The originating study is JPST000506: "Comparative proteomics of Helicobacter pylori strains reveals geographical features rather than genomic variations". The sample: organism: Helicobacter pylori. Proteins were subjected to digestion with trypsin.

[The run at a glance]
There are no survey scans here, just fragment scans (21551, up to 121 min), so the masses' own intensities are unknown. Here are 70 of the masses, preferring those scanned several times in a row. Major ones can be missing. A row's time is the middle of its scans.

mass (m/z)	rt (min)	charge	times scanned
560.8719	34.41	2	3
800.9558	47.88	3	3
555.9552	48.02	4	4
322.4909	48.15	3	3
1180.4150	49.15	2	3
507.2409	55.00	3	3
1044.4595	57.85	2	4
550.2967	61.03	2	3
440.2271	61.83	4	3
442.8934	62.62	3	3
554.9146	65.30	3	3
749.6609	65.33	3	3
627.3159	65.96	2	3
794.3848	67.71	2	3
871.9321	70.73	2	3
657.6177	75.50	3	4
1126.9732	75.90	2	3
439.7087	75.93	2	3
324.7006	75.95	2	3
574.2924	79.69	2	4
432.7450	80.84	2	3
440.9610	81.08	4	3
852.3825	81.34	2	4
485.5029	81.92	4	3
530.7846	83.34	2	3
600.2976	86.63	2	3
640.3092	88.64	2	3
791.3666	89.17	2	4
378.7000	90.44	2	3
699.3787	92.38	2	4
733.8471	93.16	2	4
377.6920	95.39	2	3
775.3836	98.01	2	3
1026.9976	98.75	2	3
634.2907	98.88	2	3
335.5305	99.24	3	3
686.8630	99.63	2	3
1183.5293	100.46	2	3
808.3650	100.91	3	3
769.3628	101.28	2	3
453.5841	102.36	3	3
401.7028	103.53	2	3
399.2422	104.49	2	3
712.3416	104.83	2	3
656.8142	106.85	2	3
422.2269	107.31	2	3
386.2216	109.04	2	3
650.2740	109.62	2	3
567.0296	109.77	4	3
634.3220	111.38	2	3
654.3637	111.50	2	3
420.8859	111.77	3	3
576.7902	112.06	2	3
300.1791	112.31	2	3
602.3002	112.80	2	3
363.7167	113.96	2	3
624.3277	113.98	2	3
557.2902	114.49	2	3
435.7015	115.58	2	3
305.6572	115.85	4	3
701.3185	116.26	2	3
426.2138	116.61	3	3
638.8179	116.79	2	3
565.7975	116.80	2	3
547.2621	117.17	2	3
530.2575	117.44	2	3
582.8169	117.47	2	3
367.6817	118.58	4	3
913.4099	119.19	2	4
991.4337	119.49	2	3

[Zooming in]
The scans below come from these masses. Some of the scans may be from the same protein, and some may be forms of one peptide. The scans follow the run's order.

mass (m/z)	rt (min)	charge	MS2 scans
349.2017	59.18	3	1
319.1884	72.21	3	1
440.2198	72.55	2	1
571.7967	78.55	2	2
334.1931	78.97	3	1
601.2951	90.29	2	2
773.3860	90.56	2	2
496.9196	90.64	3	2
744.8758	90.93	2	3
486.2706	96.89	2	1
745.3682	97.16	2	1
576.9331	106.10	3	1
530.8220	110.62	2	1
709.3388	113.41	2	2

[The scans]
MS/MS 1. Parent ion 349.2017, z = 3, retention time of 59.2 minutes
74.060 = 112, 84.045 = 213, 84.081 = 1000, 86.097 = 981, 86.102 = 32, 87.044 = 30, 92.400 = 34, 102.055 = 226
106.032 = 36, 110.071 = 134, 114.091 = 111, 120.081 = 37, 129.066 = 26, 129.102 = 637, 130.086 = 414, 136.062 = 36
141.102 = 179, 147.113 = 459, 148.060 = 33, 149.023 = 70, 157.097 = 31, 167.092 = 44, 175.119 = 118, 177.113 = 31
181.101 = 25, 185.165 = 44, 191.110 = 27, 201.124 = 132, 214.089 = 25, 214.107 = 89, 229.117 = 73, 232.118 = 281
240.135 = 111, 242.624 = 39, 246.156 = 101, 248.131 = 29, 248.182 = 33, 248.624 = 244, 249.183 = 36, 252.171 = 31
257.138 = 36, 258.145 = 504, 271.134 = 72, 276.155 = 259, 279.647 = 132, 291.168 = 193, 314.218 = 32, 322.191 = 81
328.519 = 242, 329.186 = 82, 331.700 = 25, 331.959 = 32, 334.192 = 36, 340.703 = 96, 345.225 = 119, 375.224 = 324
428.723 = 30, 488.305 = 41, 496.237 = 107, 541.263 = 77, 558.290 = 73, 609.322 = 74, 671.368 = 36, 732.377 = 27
Interpretation: KK[+57.0215]EDLVEK
How sure: 0.40
Could also be: [+57.0215]-KKEDLVEK (0.25); K[+57.0215]KEDLVEK (0.05)
From: C4-type zinc ribbon domain-containing protein (HGK51_04675, A0ABD7CCL2), if the peptide is right
Ion assignments (top candidate): 74.060 [y1++], 84.045 [Imm-E-H2O], 84.081 [Imm-K-NH3], 86.097 [Imm-L/I], 102.055 [Imm-E], 129.102 [y1-H2O], 130.086 [y1-NH3], 147.113 [y1], 258.145 [y2-H2O], 271.134 [b4-NH3++], 276.155 [y2], 279.647 [b4++], 314.218 [b2], 375.224 [y3], 488.305 [y4], 541.263 [b4-NH3], 558.290 [b4], 671.368 [b5], 732.377 [y6]

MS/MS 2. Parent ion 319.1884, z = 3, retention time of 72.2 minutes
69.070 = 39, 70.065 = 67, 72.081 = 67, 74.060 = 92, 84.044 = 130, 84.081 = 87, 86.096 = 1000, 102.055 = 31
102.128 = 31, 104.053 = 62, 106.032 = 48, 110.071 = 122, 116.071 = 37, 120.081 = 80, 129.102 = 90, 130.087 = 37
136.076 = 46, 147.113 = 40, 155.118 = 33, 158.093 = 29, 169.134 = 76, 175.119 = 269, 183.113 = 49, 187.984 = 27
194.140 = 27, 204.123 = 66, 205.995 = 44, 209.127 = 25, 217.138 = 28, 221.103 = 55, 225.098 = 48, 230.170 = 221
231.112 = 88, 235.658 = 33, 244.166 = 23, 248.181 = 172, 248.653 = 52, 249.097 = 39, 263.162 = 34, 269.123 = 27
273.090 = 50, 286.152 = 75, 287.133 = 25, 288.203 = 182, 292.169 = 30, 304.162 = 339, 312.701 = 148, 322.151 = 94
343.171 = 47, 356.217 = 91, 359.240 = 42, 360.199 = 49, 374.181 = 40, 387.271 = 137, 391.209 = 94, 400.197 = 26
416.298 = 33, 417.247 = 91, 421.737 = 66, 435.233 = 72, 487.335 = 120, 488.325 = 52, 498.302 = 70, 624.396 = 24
Interpretation: LMSHALRK
How sure: 0.99
From: Protein RecA (recA, P42445)
Ion assignments: 74.060 [y1++], 84.081 [Imm-K-NH3], 86.096 [Imm-L/I], 104.053 [Imm-M], 110.071 [Imm-H], 129.102 [y1-H2O], 130.087 [y1-NH3], 147.113 [y1], 217.138 [a2], 235.658 [y4-NH3++], 312.701 [y5++], 356.217 [y6++], 416.298 [y3], 421.737 [y7++], 487.335 [y4], 624.396 [y5]

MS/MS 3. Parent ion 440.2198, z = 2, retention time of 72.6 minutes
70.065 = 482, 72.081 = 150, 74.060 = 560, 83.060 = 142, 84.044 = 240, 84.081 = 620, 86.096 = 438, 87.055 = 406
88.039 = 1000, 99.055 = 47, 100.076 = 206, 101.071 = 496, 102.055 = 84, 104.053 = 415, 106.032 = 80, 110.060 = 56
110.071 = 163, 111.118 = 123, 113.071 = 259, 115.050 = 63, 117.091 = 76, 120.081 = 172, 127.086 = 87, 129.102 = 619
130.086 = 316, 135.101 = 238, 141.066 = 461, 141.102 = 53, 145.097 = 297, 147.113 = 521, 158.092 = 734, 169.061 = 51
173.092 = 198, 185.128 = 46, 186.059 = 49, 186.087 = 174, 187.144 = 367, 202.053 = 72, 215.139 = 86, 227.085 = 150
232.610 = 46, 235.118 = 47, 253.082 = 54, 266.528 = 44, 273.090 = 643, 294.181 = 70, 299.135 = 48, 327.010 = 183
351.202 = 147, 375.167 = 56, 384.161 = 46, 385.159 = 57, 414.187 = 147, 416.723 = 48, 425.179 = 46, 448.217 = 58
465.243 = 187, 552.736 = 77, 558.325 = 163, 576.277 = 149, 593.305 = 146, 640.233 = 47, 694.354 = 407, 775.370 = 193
Interpretation: NATQNGFK
How sure: 0.99
From: Iron-sulfur cluster-binding protein (DD776_01115, A0A438W3E0)
Ion assignments: 74.060 [Imm-T], 84.044 [Imm-Q-NH3], 84.081 [Imm-K-NH3], 87.055 [a1], 101.071 [Imm-Q], 120.081 [Imm-F], 129.102 [y1-H2O], 130.086 [y1-NH3], 147.113 [y1], 158.092 [a2], 169.061 [b2-NH3], 186.087 [b2], 294.181 [y2], 351.202 [y3], 448.217 [y4-NH3], 465.243 [y4], 576.277 [y5-NH3], 593.305 [y5], 694.354 [y6]

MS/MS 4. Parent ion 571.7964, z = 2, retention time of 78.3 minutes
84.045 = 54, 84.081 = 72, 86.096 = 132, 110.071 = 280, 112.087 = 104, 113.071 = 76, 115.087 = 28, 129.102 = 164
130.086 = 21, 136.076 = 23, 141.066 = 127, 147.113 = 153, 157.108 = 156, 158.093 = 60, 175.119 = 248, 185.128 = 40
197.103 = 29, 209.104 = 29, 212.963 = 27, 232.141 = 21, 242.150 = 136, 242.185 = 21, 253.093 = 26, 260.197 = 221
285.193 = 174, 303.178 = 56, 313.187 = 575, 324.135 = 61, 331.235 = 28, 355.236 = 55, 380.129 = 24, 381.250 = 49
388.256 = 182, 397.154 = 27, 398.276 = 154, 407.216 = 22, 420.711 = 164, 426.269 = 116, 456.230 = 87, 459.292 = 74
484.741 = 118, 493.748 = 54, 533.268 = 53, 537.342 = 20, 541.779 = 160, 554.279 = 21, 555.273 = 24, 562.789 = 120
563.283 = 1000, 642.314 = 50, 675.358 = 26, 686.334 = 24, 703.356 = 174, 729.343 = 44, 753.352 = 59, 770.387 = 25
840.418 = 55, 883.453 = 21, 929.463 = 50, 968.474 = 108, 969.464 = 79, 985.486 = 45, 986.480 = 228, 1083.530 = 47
Interpretation: RGSISMAHAGR
How sure: 0.50
Could also be: RGSLSMAHAGR (0.50)
From: Peptidyl-prolyl cis-trans isomerase (ppiA, O25982)
Ion assignments (top candidate): 86.096 [Imm-L/I], 110.071 [Imm-H], 112.087 [Imm-R-NH3], 157.108 [y1-H2O], 158.093 [y1-NH3], 175.119 [y1], 197.103 [b2-NH3], 209.104 [AH internal], 232.141 [y2], 303.178 [y3], 420.711 [b8++], 456.230 [b9++], 484.741 [b10++], 493.748 [y10++], 562.789 [prec-H2O++], 563.283 [prec-NH3++], 642.314 [y6], 675.358 [a7], 686.334 [b7-NH3], 703.356 [b7], 729.343 [y7], 840.418 [b8], 929.463 [y9], 968.474 [b10], 969.464 [y10-NH3], 986.480 [y10]

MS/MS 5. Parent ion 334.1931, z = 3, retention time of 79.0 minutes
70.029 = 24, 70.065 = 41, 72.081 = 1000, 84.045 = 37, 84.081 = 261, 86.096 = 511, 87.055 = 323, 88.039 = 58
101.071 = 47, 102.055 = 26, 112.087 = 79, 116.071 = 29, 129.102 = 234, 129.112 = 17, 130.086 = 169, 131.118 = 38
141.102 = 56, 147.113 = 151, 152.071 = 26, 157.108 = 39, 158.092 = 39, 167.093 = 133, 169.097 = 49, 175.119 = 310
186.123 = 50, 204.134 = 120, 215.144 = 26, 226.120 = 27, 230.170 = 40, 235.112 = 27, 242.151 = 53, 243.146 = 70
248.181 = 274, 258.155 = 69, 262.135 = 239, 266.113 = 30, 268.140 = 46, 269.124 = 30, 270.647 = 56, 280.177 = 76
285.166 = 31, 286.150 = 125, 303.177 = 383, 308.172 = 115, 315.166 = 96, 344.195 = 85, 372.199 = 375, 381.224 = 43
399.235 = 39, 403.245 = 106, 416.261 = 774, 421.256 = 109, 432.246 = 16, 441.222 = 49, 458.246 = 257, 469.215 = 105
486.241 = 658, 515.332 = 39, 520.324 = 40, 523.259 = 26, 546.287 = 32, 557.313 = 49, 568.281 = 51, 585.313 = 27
Interpretation: RTNNVLQR
How sure: 0.99
From: Lipoprotein (F7218_02860, A0A7K1NZE9)
Ion assignments: 72.081 [Imm-V], 84.045 [Imm-Q-NH3], 86.096 [Imm-L/I], 87.055 [Imm-N], 101.071 [Imm-Q], 112.087 [Imm-R-NH3], 129.112 [a1], 157.108 [y1-H2O], 158.092 [y1-NH3], 175.119 [y1], 235.112 [b4-NH3++], 242.151 [LQ internal], 258.155 [b2], 285.166 [y2-H2O], 286.150 [y2-NH3], 303.177 [y2], 372.199 [b3], 399.235 [y3-NH3], 416.261 [y3], 458.246 [a4], 469.215 [b4-NH3], 486.241 [b4], 515.332 [y4], 557.313 [a5], 568.281 [b5-NH3], 585.313 [b5]

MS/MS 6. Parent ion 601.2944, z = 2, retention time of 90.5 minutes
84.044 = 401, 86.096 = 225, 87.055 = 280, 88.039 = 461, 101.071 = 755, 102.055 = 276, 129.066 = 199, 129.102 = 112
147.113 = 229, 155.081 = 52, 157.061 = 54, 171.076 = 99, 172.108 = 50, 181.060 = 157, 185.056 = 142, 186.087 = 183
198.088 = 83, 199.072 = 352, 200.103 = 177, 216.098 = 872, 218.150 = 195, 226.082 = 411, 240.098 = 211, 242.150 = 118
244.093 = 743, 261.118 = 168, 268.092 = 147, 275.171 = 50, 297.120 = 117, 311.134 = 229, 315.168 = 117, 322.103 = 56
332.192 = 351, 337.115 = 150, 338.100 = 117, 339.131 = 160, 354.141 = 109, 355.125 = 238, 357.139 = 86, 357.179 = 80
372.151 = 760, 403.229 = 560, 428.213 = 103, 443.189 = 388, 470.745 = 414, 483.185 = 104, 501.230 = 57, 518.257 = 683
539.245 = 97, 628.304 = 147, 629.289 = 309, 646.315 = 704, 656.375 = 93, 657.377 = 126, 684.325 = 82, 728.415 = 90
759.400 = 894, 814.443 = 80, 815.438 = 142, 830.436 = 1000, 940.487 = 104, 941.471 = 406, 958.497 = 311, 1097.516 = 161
Interpretation: NEQALQDANAK
How sure: 0.99
From: C4-type zinc ribbon domain-containing protein (HGK51_04675, A0ABD7CCL2)
Ion assignments: 84.044 [Imm-E-H2O], 86.096 [Imm-L/I], 87.055 [a1], 88.039 [Imm-D], 101.071 [Imm-Q], 102.055 [Imm-E], 129.102 [y1-H2O], 147.113 [y1], 186.087 [AN internal], 216.098 [a2], 218.150 [y2], 226.082 [b2-H2O], 242.150 [LQ internal], 244.093 [b2], 315.168 [y3-NH3], 332.192 [y3], 354.141 [b3-H2O], 355.125 [b3-NH3], 357.179 [LQD internal], 372.151 [b3], 403.229 [y4], 428.213 [ALQD internal], 443.189 [b4], 470.745 [y9-H2O++], 501.230 [y5-NH3], 518.257 [y5], 539.245 [b5-NH3], 628.304 [y6-H2O], 629.289 [y6-NH3], 646.315 [y6], 684.325 [b6], 759.400 [y7], 830.436 [y8], 940.487 [y9-H2O], 941.471 [y9-NH3], 958.497 [y9]
Probably co-isolated: GAANASAGPGAVAGK [z=2] - 129.066 [b2], 200.103 [b3], 275.171 [y3], 656.375 [y8], 814.443 [y10]

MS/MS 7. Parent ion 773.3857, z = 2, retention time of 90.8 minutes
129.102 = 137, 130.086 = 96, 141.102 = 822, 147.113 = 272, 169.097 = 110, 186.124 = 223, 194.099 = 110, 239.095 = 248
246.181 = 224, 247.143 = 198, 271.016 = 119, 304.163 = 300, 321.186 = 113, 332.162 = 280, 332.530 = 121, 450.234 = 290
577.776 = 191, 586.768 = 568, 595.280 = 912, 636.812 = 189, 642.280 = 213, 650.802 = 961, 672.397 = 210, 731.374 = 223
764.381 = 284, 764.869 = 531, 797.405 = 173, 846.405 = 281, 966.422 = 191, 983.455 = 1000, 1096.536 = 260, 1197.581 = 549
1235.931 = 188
Interpretation: [+57.0215]-KYTIHDENNQVK
How sure: 0.80
Could also be: K[+57.0215]YTIHDENNQVK (0.10)
From: Small ribosomal subunit protein uS17 (rpsQ, P66449)
Ion assignments (top candidate): 129.102 [y1-H2O], 130.086 [y1-NH3], 147.113 [y1], 186.124 [b1], 246.181 [y2], 332.162 [b2-NH3], 450.234 [b3], 586.768 [b9++], 642.280 [b10-NH3++], 650.802 [b10++], 731.374 [y6], 764.381 [prec-H2O++], 764.869 [prec-NH3++], 797.405 [b6-H2O], 846.405 [y7], 966.422 [y8-NH3], 983.455 [y8], 1096.536 [y9], 1197.581 [y10]

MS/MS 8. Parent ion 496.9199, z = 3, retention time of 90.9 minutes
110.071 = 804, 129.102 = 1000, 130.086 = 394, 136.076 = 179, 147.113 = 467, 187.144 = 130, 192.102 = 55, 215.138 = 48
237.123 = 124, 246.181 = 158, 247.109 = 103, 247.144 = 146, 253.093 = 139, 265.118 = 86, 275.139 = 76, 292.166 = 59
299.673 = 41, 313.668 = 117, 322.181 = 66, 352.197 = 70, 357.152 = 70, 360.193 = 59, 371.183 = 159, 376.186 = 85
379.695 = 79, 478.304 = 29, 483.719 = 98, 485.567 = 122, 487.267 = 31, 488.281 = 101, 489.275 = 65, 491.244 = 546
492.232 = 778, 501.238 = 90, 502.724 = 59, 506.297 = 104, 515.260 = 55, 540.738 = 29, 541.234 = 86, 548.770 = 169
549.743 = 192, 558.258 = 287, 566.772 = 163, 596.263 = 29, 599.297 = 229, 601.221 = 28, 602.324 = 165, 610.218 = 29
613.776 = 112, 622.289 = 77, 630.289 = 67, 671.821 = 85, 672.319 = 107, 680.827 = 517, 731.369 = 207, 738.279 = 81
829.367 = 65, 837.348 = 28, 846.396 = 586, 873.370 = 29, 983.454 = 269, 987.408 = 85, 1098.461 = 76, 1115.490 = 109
Interpretation: KYTIHDENNQVK
How sure: 0.98
From: Small ribosomal subunit protein uS17 (rpsQ, P66449)
Ion assignments: 110.071 [Imm-H], 129.102 [y1-H2O], 130.086 [y1-NH3], 136.076 [Imm-Y], 147.113 [y1], 187.144 [TI-CO internal], 215.138 [TI internal], 237.123 [YT-CO internal], 246.181 [y2], 247.109 [YT-H2O internal], 253.093 [HD internal], 265.118 [YT internal], 275.139 [b2-NH3], 292.166 [b2], 313.668 [b5-NH3++], 322.181 [b5++], 352.197 [TIH internal], 357.152 [NNQ internal], 371.183 [b6-NH3++], 376.186 [b3-NH3], 379.695 [b6++], 478.304 [a4], 483.719 [y8-NH3++], 488.281 [y4], 489.275 [b4-NH3], 491.244 [prec-NH3+++], 492.232 [y8++], 501.238 [b8++], 506.297 [b4], 515.260 [YTIH internal], 548.770 [y9++], 549.743 [b9-NH3++], 558.258 [b9++], 599.297 [y10++], 602.324 [y5], 613.776 [b10-NH3++], 622.289 [b10++], 671.821 [b11++], 672.319 [y11-NH3++], 680.827 [y11++], 731.369 [y6], 829.367 [y7-NH3], 846.396 [y7], 983.454 [y8]

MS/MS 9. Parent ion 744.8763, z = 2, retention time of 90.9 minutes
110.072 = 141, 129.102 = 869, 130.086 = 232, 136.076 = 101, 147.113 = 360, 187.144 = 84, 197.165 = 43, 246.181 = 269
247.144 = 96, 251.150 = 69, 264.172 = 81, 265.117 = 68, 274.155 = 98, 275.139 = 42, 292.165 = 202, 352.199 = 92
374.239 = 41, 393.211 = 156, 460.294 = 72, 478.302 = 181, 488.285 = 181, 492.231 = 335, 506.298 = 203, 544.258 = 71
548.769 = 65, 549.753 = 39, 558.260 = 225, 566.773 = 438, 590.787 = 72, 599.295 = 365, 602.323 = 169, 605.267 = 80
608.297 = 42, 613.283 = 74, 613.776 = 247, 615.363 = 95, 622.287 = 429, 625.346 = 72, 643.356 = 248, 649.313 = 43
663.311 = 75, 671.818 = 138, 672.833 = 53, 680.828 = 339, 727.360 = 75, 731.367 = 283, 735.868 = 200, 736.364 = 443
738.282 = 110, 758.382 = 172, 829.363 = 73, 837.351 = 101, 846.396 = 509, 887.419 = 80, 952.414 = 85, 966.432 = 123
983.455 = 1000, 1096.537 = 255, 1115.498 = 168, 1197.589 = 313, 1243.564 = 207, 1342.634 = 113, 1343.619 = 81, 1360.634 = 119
Same neutral mass as scan 8, at another charge and at about the same time. Shared peaks include that scan's y5, y6, y7, y8, y8++, y9++, y10++ and y11++.
Interpretation: KYTIHDENNQVK
How sure: 0.99
From: Small ribosomal subunit protein uS17 (rpsQ, P66449)
Ion assignments: 110.072 [Imm-H], 129.102 [y1-H2O], 130.086 [y1-NH3], 136.076 [Imm-Y], 147.113 [y1], 246.181 [y2], 251.150 [IH internal], 264.172 [a2], 265.117 [YT internal], 274.155 [b2-H2O], 275.139 [b2-NH3], 292.165 [b2], 352.199 [TIH internal], 374.239 [y3], 393.211 [b3], 478.302 [a4], 488.285 [y4], 492.231 [y8++], 506.298 [b4], 548.769 [y9++], 549.753 [b9-NH3++], 558.260 [b9++], 590.787 [y10-NH3++], 599.295 [y10++], 602.323 [y5], 613.283 [b10-H2O++], 613.776 [b10-NH3++], 615.363 [a5], 622.287 [b10++], 625.346 [b5-H2O], 643.356 [b5], 663.311 [b11-NH3++], 671.818 [b11++], 680.828 [y11++], 731.367 [y6], 735.868 [prec-H2O++], 736.364 [prec-NH3++], 758.382 [b6], 829.363 [y7-NH3], 846.396 [y7], 887.419 [b7], 966.432 [y8-NH3], 983.455 [y8], 1096.537 [y9], 1115.498 [b9], 1197.589 [y10], 1243.564 [b10], 1342.634 [b11], 1343.619 [y11-NH3], 1360.634 [y11]

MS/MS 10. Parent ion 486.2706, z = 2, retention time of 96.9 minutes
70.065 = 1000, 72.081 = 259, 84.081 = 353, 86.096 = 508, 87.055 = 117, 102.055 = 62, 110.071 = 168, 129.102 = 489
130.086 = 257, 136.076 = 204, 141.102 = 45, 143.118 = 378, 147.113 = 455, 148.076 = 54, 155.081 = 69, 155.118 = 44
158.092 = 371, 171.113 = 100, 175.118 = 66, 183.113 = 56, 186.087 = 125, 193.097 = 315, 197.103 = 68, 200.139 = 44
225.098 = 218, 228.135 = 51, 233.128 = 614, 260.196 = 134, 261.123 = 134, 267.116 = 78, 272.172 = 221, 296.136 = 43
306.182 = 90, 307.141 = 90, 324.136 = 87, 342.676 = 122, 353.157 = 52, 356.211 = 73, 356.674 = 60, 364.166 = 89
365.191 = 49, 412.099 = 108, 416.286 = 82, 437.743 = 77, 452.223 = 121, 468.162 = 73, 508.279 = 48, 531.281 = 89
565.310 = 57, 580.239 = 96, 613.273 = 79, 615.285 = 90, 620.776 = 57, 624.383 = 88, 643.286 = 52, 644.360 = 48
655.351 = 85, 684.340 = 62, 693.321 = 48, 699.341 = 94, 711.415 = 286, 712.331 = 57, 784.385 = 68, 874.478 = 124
Interpretation: PYSHAGVLK
How sure: 0.99
From: HesA/MoeB/ThiF family protein (F7218_04665, A0A7K1P0N7)
Ion assignments: 70.065 [Imm-P], 72.081 [Imm-V], 84.081 [Imm-K-NH3], 86.096 [Imm-L/I], 110.071 [Imm-H], 129.102 [y1-H2O], 130.086 [y1-NH3], 136.076 [Imm-Y], 147.113 [y1], 197.103 [SH-CO internal], 225.098 [SH internal], 228.135 [AGV internal], 233.128 [a2], 260.196 [y2], 261.123 [b2], 296.136 [SHA internal], 307.141 [b6++], 353.157 [SHAG internal], 356.211 [y7++], 356.674 [b7++], 365.191 [HAGV internal], 416.286 [y4], 437.743 [y8++], 613.273 [b6], 624.383 [y6], 711.415 [y7], 874.478 [y8]

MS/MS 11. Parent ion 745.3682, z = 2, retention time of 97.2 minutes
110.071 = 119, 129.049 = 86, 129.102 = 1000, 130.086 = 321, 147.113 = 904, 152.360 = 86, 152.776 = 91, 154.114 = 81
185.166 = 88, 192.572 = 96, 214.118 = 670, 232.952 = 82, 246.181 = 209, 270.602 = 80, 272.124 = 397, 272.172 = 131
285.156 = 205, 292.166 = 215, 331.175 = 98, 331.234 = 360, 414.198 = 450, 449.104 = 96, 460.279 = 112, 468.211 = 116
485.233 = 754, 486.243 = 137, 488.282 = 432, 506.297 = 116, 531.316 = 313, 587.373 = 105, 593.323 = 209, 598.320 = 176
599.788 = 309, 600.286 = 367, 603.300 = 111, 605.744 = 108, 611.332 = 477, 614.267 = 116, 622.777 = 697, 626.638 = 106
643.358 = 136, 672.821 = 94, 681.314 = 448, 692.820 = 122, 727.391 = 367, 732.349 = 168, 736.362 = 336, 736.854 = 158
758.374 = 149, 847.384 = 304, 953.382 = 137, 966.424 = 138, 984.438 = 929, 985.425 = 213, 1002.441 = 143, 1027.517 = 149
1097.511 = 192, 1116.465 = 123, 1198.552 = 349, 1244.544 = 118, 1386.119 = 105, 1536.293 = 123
Compared with scan 9, the neutral mass is about 0.98 Da heavier. Recurring here: that scan's b2, b4, b5, b6, y1, y2 and y4. Moved by the same mass, divided by the ion's charge: that scan's b10 to 1244.544, b10++ to 622.777, y5 to 603.300, y6 to 732.349, y7 to 847.384.
Interpretation: KYTIHDEN[+0.9840]NQVK
How sure: 0.99
From: Small ribosomal subunit protein uS17 (rpsQ, P66449)
Ion assignments: 110.071 [Imm-H], 129.102 [y1-H2O], 130.086 [y1-NH3], 147.113 [y1], 246.181 [y2], 292.166 [b2], 488.282 [y4], 506.297 [b4], 599.788 [y10++], 600.286 [y10++ isotope], 603.300 [y5], 614.267 [b10-NH3++], 622.777 [b10++], 643.358 [b5], 681.314 [y11++], 732.349 [y6], 736.362 [prec-H2O++], 736.854 [prec-NH3++], 758.374 [b6], 847.384 [y7], 966.424 [y8-H2O], 984.438 [y8], 985.425 [b8-NH3], 1002.441 [b8], 1097.511 [y9], 1198.552 [y10], 1244.544 [b10]

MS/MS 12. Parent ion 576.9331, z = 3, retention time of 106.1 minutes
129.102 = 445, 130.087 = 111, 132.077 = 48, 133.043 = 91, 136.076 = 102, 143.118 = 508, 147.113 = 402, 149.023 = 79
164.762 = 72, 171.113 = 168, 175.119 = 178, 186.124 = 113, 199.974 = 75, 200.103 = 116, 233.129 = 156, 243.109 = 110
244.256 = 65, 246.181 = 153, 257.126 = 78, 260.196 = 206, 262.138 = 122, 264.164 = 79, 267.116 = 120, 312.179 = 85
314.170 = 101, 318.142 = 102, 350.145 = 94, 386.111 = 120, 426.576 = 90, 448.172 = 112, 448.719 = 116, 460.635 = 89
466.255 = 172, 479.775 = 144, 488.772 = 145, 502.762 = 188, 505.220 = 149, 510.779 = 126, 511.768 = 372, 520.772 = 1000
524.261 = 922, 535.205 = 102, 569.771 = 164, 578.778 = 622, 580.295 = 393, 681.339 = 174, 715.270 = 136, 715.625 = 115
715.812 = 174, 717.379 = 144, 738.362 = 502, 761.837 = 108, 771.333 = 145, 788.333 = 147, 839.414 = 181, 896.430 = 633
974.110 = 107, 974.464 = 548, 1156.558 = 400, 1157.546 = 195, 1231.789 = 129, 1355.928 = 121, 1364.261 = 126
Interpretation: VAQGGC[+57.0215]PYGTGTGGPGHR
How sure: 0.99
From: Peptidyl-prolyl cis-trans isomerase (ppiA, O25982)
Ion assignments: 133.043 [Imm-C(cam)], 136.076 [Imm-Y], 143.118 [a2], 171.113 [b2], 175.119 [y1], 243.109 [QGG internal], 257.126 [AQG internal], 262.138 [y5++], 312.179 [y2], 448.719 [y10++], 466.255 [y4], 569.771 [y12-H2O++], 578.778 [y12++], 580.295 [y6], 681.339 [y7], 715.812 [y15++], 738.362 [y8], 771.333 [y16-NH3++], 839.414 [y9], 896.430 [y10], 1156.558 [y12]

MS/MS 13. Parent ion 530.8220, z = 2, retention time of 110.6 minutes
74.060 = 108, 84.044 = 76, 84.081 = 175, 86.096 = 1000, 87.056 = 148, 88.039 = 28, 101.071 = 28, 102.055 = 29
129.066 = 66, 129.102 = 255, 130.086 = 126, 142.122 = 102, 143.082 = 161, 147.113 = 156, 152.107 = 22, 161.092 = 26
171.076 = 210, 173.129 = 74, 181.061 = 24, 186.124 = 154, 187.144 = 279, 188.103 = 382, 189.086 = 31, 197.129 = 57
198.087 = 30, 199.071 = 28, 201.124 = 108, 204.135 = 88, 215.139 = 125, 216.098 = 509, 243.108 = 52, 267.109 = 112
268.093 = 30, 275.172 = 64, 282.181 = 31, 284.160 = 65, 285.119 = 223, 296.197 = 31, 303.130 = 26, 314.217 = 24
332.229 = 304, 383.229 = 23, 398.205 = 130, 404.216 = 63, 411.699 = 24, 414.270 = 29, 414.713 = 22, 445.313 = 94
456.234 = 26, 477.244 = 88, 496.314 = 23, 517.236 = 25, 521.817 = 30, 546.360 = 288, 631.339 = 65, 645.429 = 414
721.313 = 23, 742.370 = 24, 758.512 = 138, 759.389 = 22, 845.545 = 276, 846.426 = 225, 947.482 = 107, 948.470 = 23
Interpretation: NTSIVTIK[+57.0215]K
How sure: 0.75
From: C4-type zinc ribbon domain-containing protein (HGK51_04675, A0ABD7CCL2), if the peptide is right
Ion assignments: 74.060 [Imm-T], 84.081 [Imm-K-NH3], 86.096 [Imm-L/I], 87.056 [a1], 129.102 [y1-H2O], 130.086 [y1-NH3], 147.113 [y1], 161.092 [TS-CO internal], 171.076 [TS-H2O internal], 173.129 [SI-CO internal], 187.144 [TI-CO internal], 188.103 [a2], 189.086 [TS internal], 197.129 [TI-H2O internal], 198.087 [b2-H2O], 199.071 [b2-NH3], 201.124 [SI internal], 215.139 [TI internal], 216.098 [b2], 285.119 [b3-H2O], 303.130 [b3], 314.217 [y2-H2O], 332.229 [y2], 398.205 [b4-H2O], 414.270 [y7-H2O++], 445.313 [y3], 521.817 [prec-H2O++], 546.360 [y4], 645.429 [y5], 758.512 [y6], 845.545 [y7]

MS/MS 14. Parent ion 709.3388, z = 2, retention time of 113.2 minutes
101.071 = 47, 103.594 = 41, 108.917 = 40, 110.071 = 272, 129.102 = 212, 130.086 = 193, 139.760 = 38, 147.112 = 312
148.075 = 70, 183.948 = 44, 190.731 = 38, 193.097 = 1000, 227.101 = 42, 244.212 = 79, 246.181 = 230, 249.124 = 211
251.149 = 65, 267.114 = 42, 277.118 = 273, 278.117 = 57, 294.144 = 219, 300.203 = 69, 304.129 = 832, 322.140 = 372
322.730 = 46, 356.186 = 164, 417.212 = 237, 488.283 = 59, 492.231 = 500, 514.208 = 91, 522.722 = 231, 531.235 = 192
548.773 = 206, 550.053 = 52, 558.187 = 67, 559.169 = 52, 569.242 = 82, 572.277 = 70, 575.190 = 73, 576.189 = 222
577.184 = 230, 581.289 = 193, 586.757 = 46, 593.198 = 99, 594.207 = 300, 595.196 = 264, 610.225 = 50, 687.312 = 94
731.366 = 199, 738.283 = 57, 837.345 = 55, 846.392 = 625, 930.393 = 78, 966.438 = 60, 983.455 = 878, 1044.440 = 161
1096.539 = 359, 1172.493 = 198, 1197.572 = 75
Against scan 8, the neutral mass is about 71.07 Da lighter. The peaks in common include that scan's y1, y2, y4, y6, y7, y8, y8++ and y9++. Shifted by that mass, divided by the ion's charge: that scan's b9++ to 522.722 (b8++ here), b10++ to 586.757 (b9++ here).
Interpretation: [+57.0215]-YTIHDENNQVK
How sure: 0.90
From: Small ribosomal subunit protein uS17 (rpsQ, P66449)
Ion assignments: 101.071 [Imm-Q], 110.071 [Imm-H], 129.102 [y1-H2O], 130.086 [y1-NH3], 147.112 [y1], 193.097 [a1], 246.181 [y2], 251.149 [IH internal], 294.144 [a2], 304.129 [b2-H2O], 322.140 [b2], 417.212 [b3-H2O], 488.283 [y4], 492.231 [y8++], 514.208 [b8-NH3++], 522.722 [b8++], 548.773 [y9++], 572.277 [b4], 586.757 [b9++], 687.312 [b5], 731.366 [y6], 846.392 [y7], 930.393 [b7], 966.438 [y8-NH3], 983.455 [y8], 1044.440 [b8], 1096.539 [y9], 1172.493 [b9], 1197.572 [y10]

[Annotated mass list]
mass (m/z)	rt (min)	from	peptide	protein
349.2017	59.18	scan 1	KK[+57.0215]EDLVEK (only a guess)	C4-type zinc ribbon domain-containing protein (A0ABD7CCL2), if the peptide is right
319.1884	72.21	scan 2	LMSHALRK	recA
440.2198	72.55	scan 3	NATQNGFK	Iron-sulfur cluster-binding protein (A0A438W3E0)
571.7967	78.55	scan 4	RGSISMAHAGR (I or L uncertain)	ppiA
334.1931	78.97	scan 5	RTNNVLQR	Lipoprotein (A0A7K1NZE9)
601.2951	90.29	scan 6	NEQALQDANAK	C4-type zinc ribbon domain-containing protein (A0ABD7CCL2)
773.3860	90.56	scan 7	[+57.0215]-KYTIHDENNQVK (site uncertain)	rpsQ
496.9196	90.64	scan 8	KYTIHDENNQVK	rpsQ
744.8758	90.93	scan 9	KYTIHDENNQVK	rpsQ
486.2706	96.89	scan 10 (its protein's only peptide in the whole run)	PYSHAGVLK	HesA/MoeB/ThiF family protein (A0A7K1P0N7) (rests on one peptide)
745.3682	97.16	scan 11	KYTIHDEN[+0.9840]NQVK	rpsQ
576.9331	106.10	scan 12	VAQGGC[+57.0215]PYGTGTGGPGHR	ppiA
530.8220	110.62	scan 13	NTSIVTIK[+57.0215]K (uncertain)	C4-type zinc ribbon domain-containing protein (A0ABD7CCL2), if the peptide is right
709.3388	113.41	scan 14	[+57.0215]-YTIHDENNQVK	rpsQ

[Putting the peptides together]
- Scans 4 and 12: 2 peptides of Peptidyl-prolyl cis-trans isomerase (ppiA, O25982). These scans cover residues 68-85 and 99-109 of its 163 residues.
- Scans 7, 8, 9, 11 and 14: 2 peptides of Small ribosomal subunit protein uS17 (rpsQ, P66449). These scans cover residues 46-57 of its 86 residues.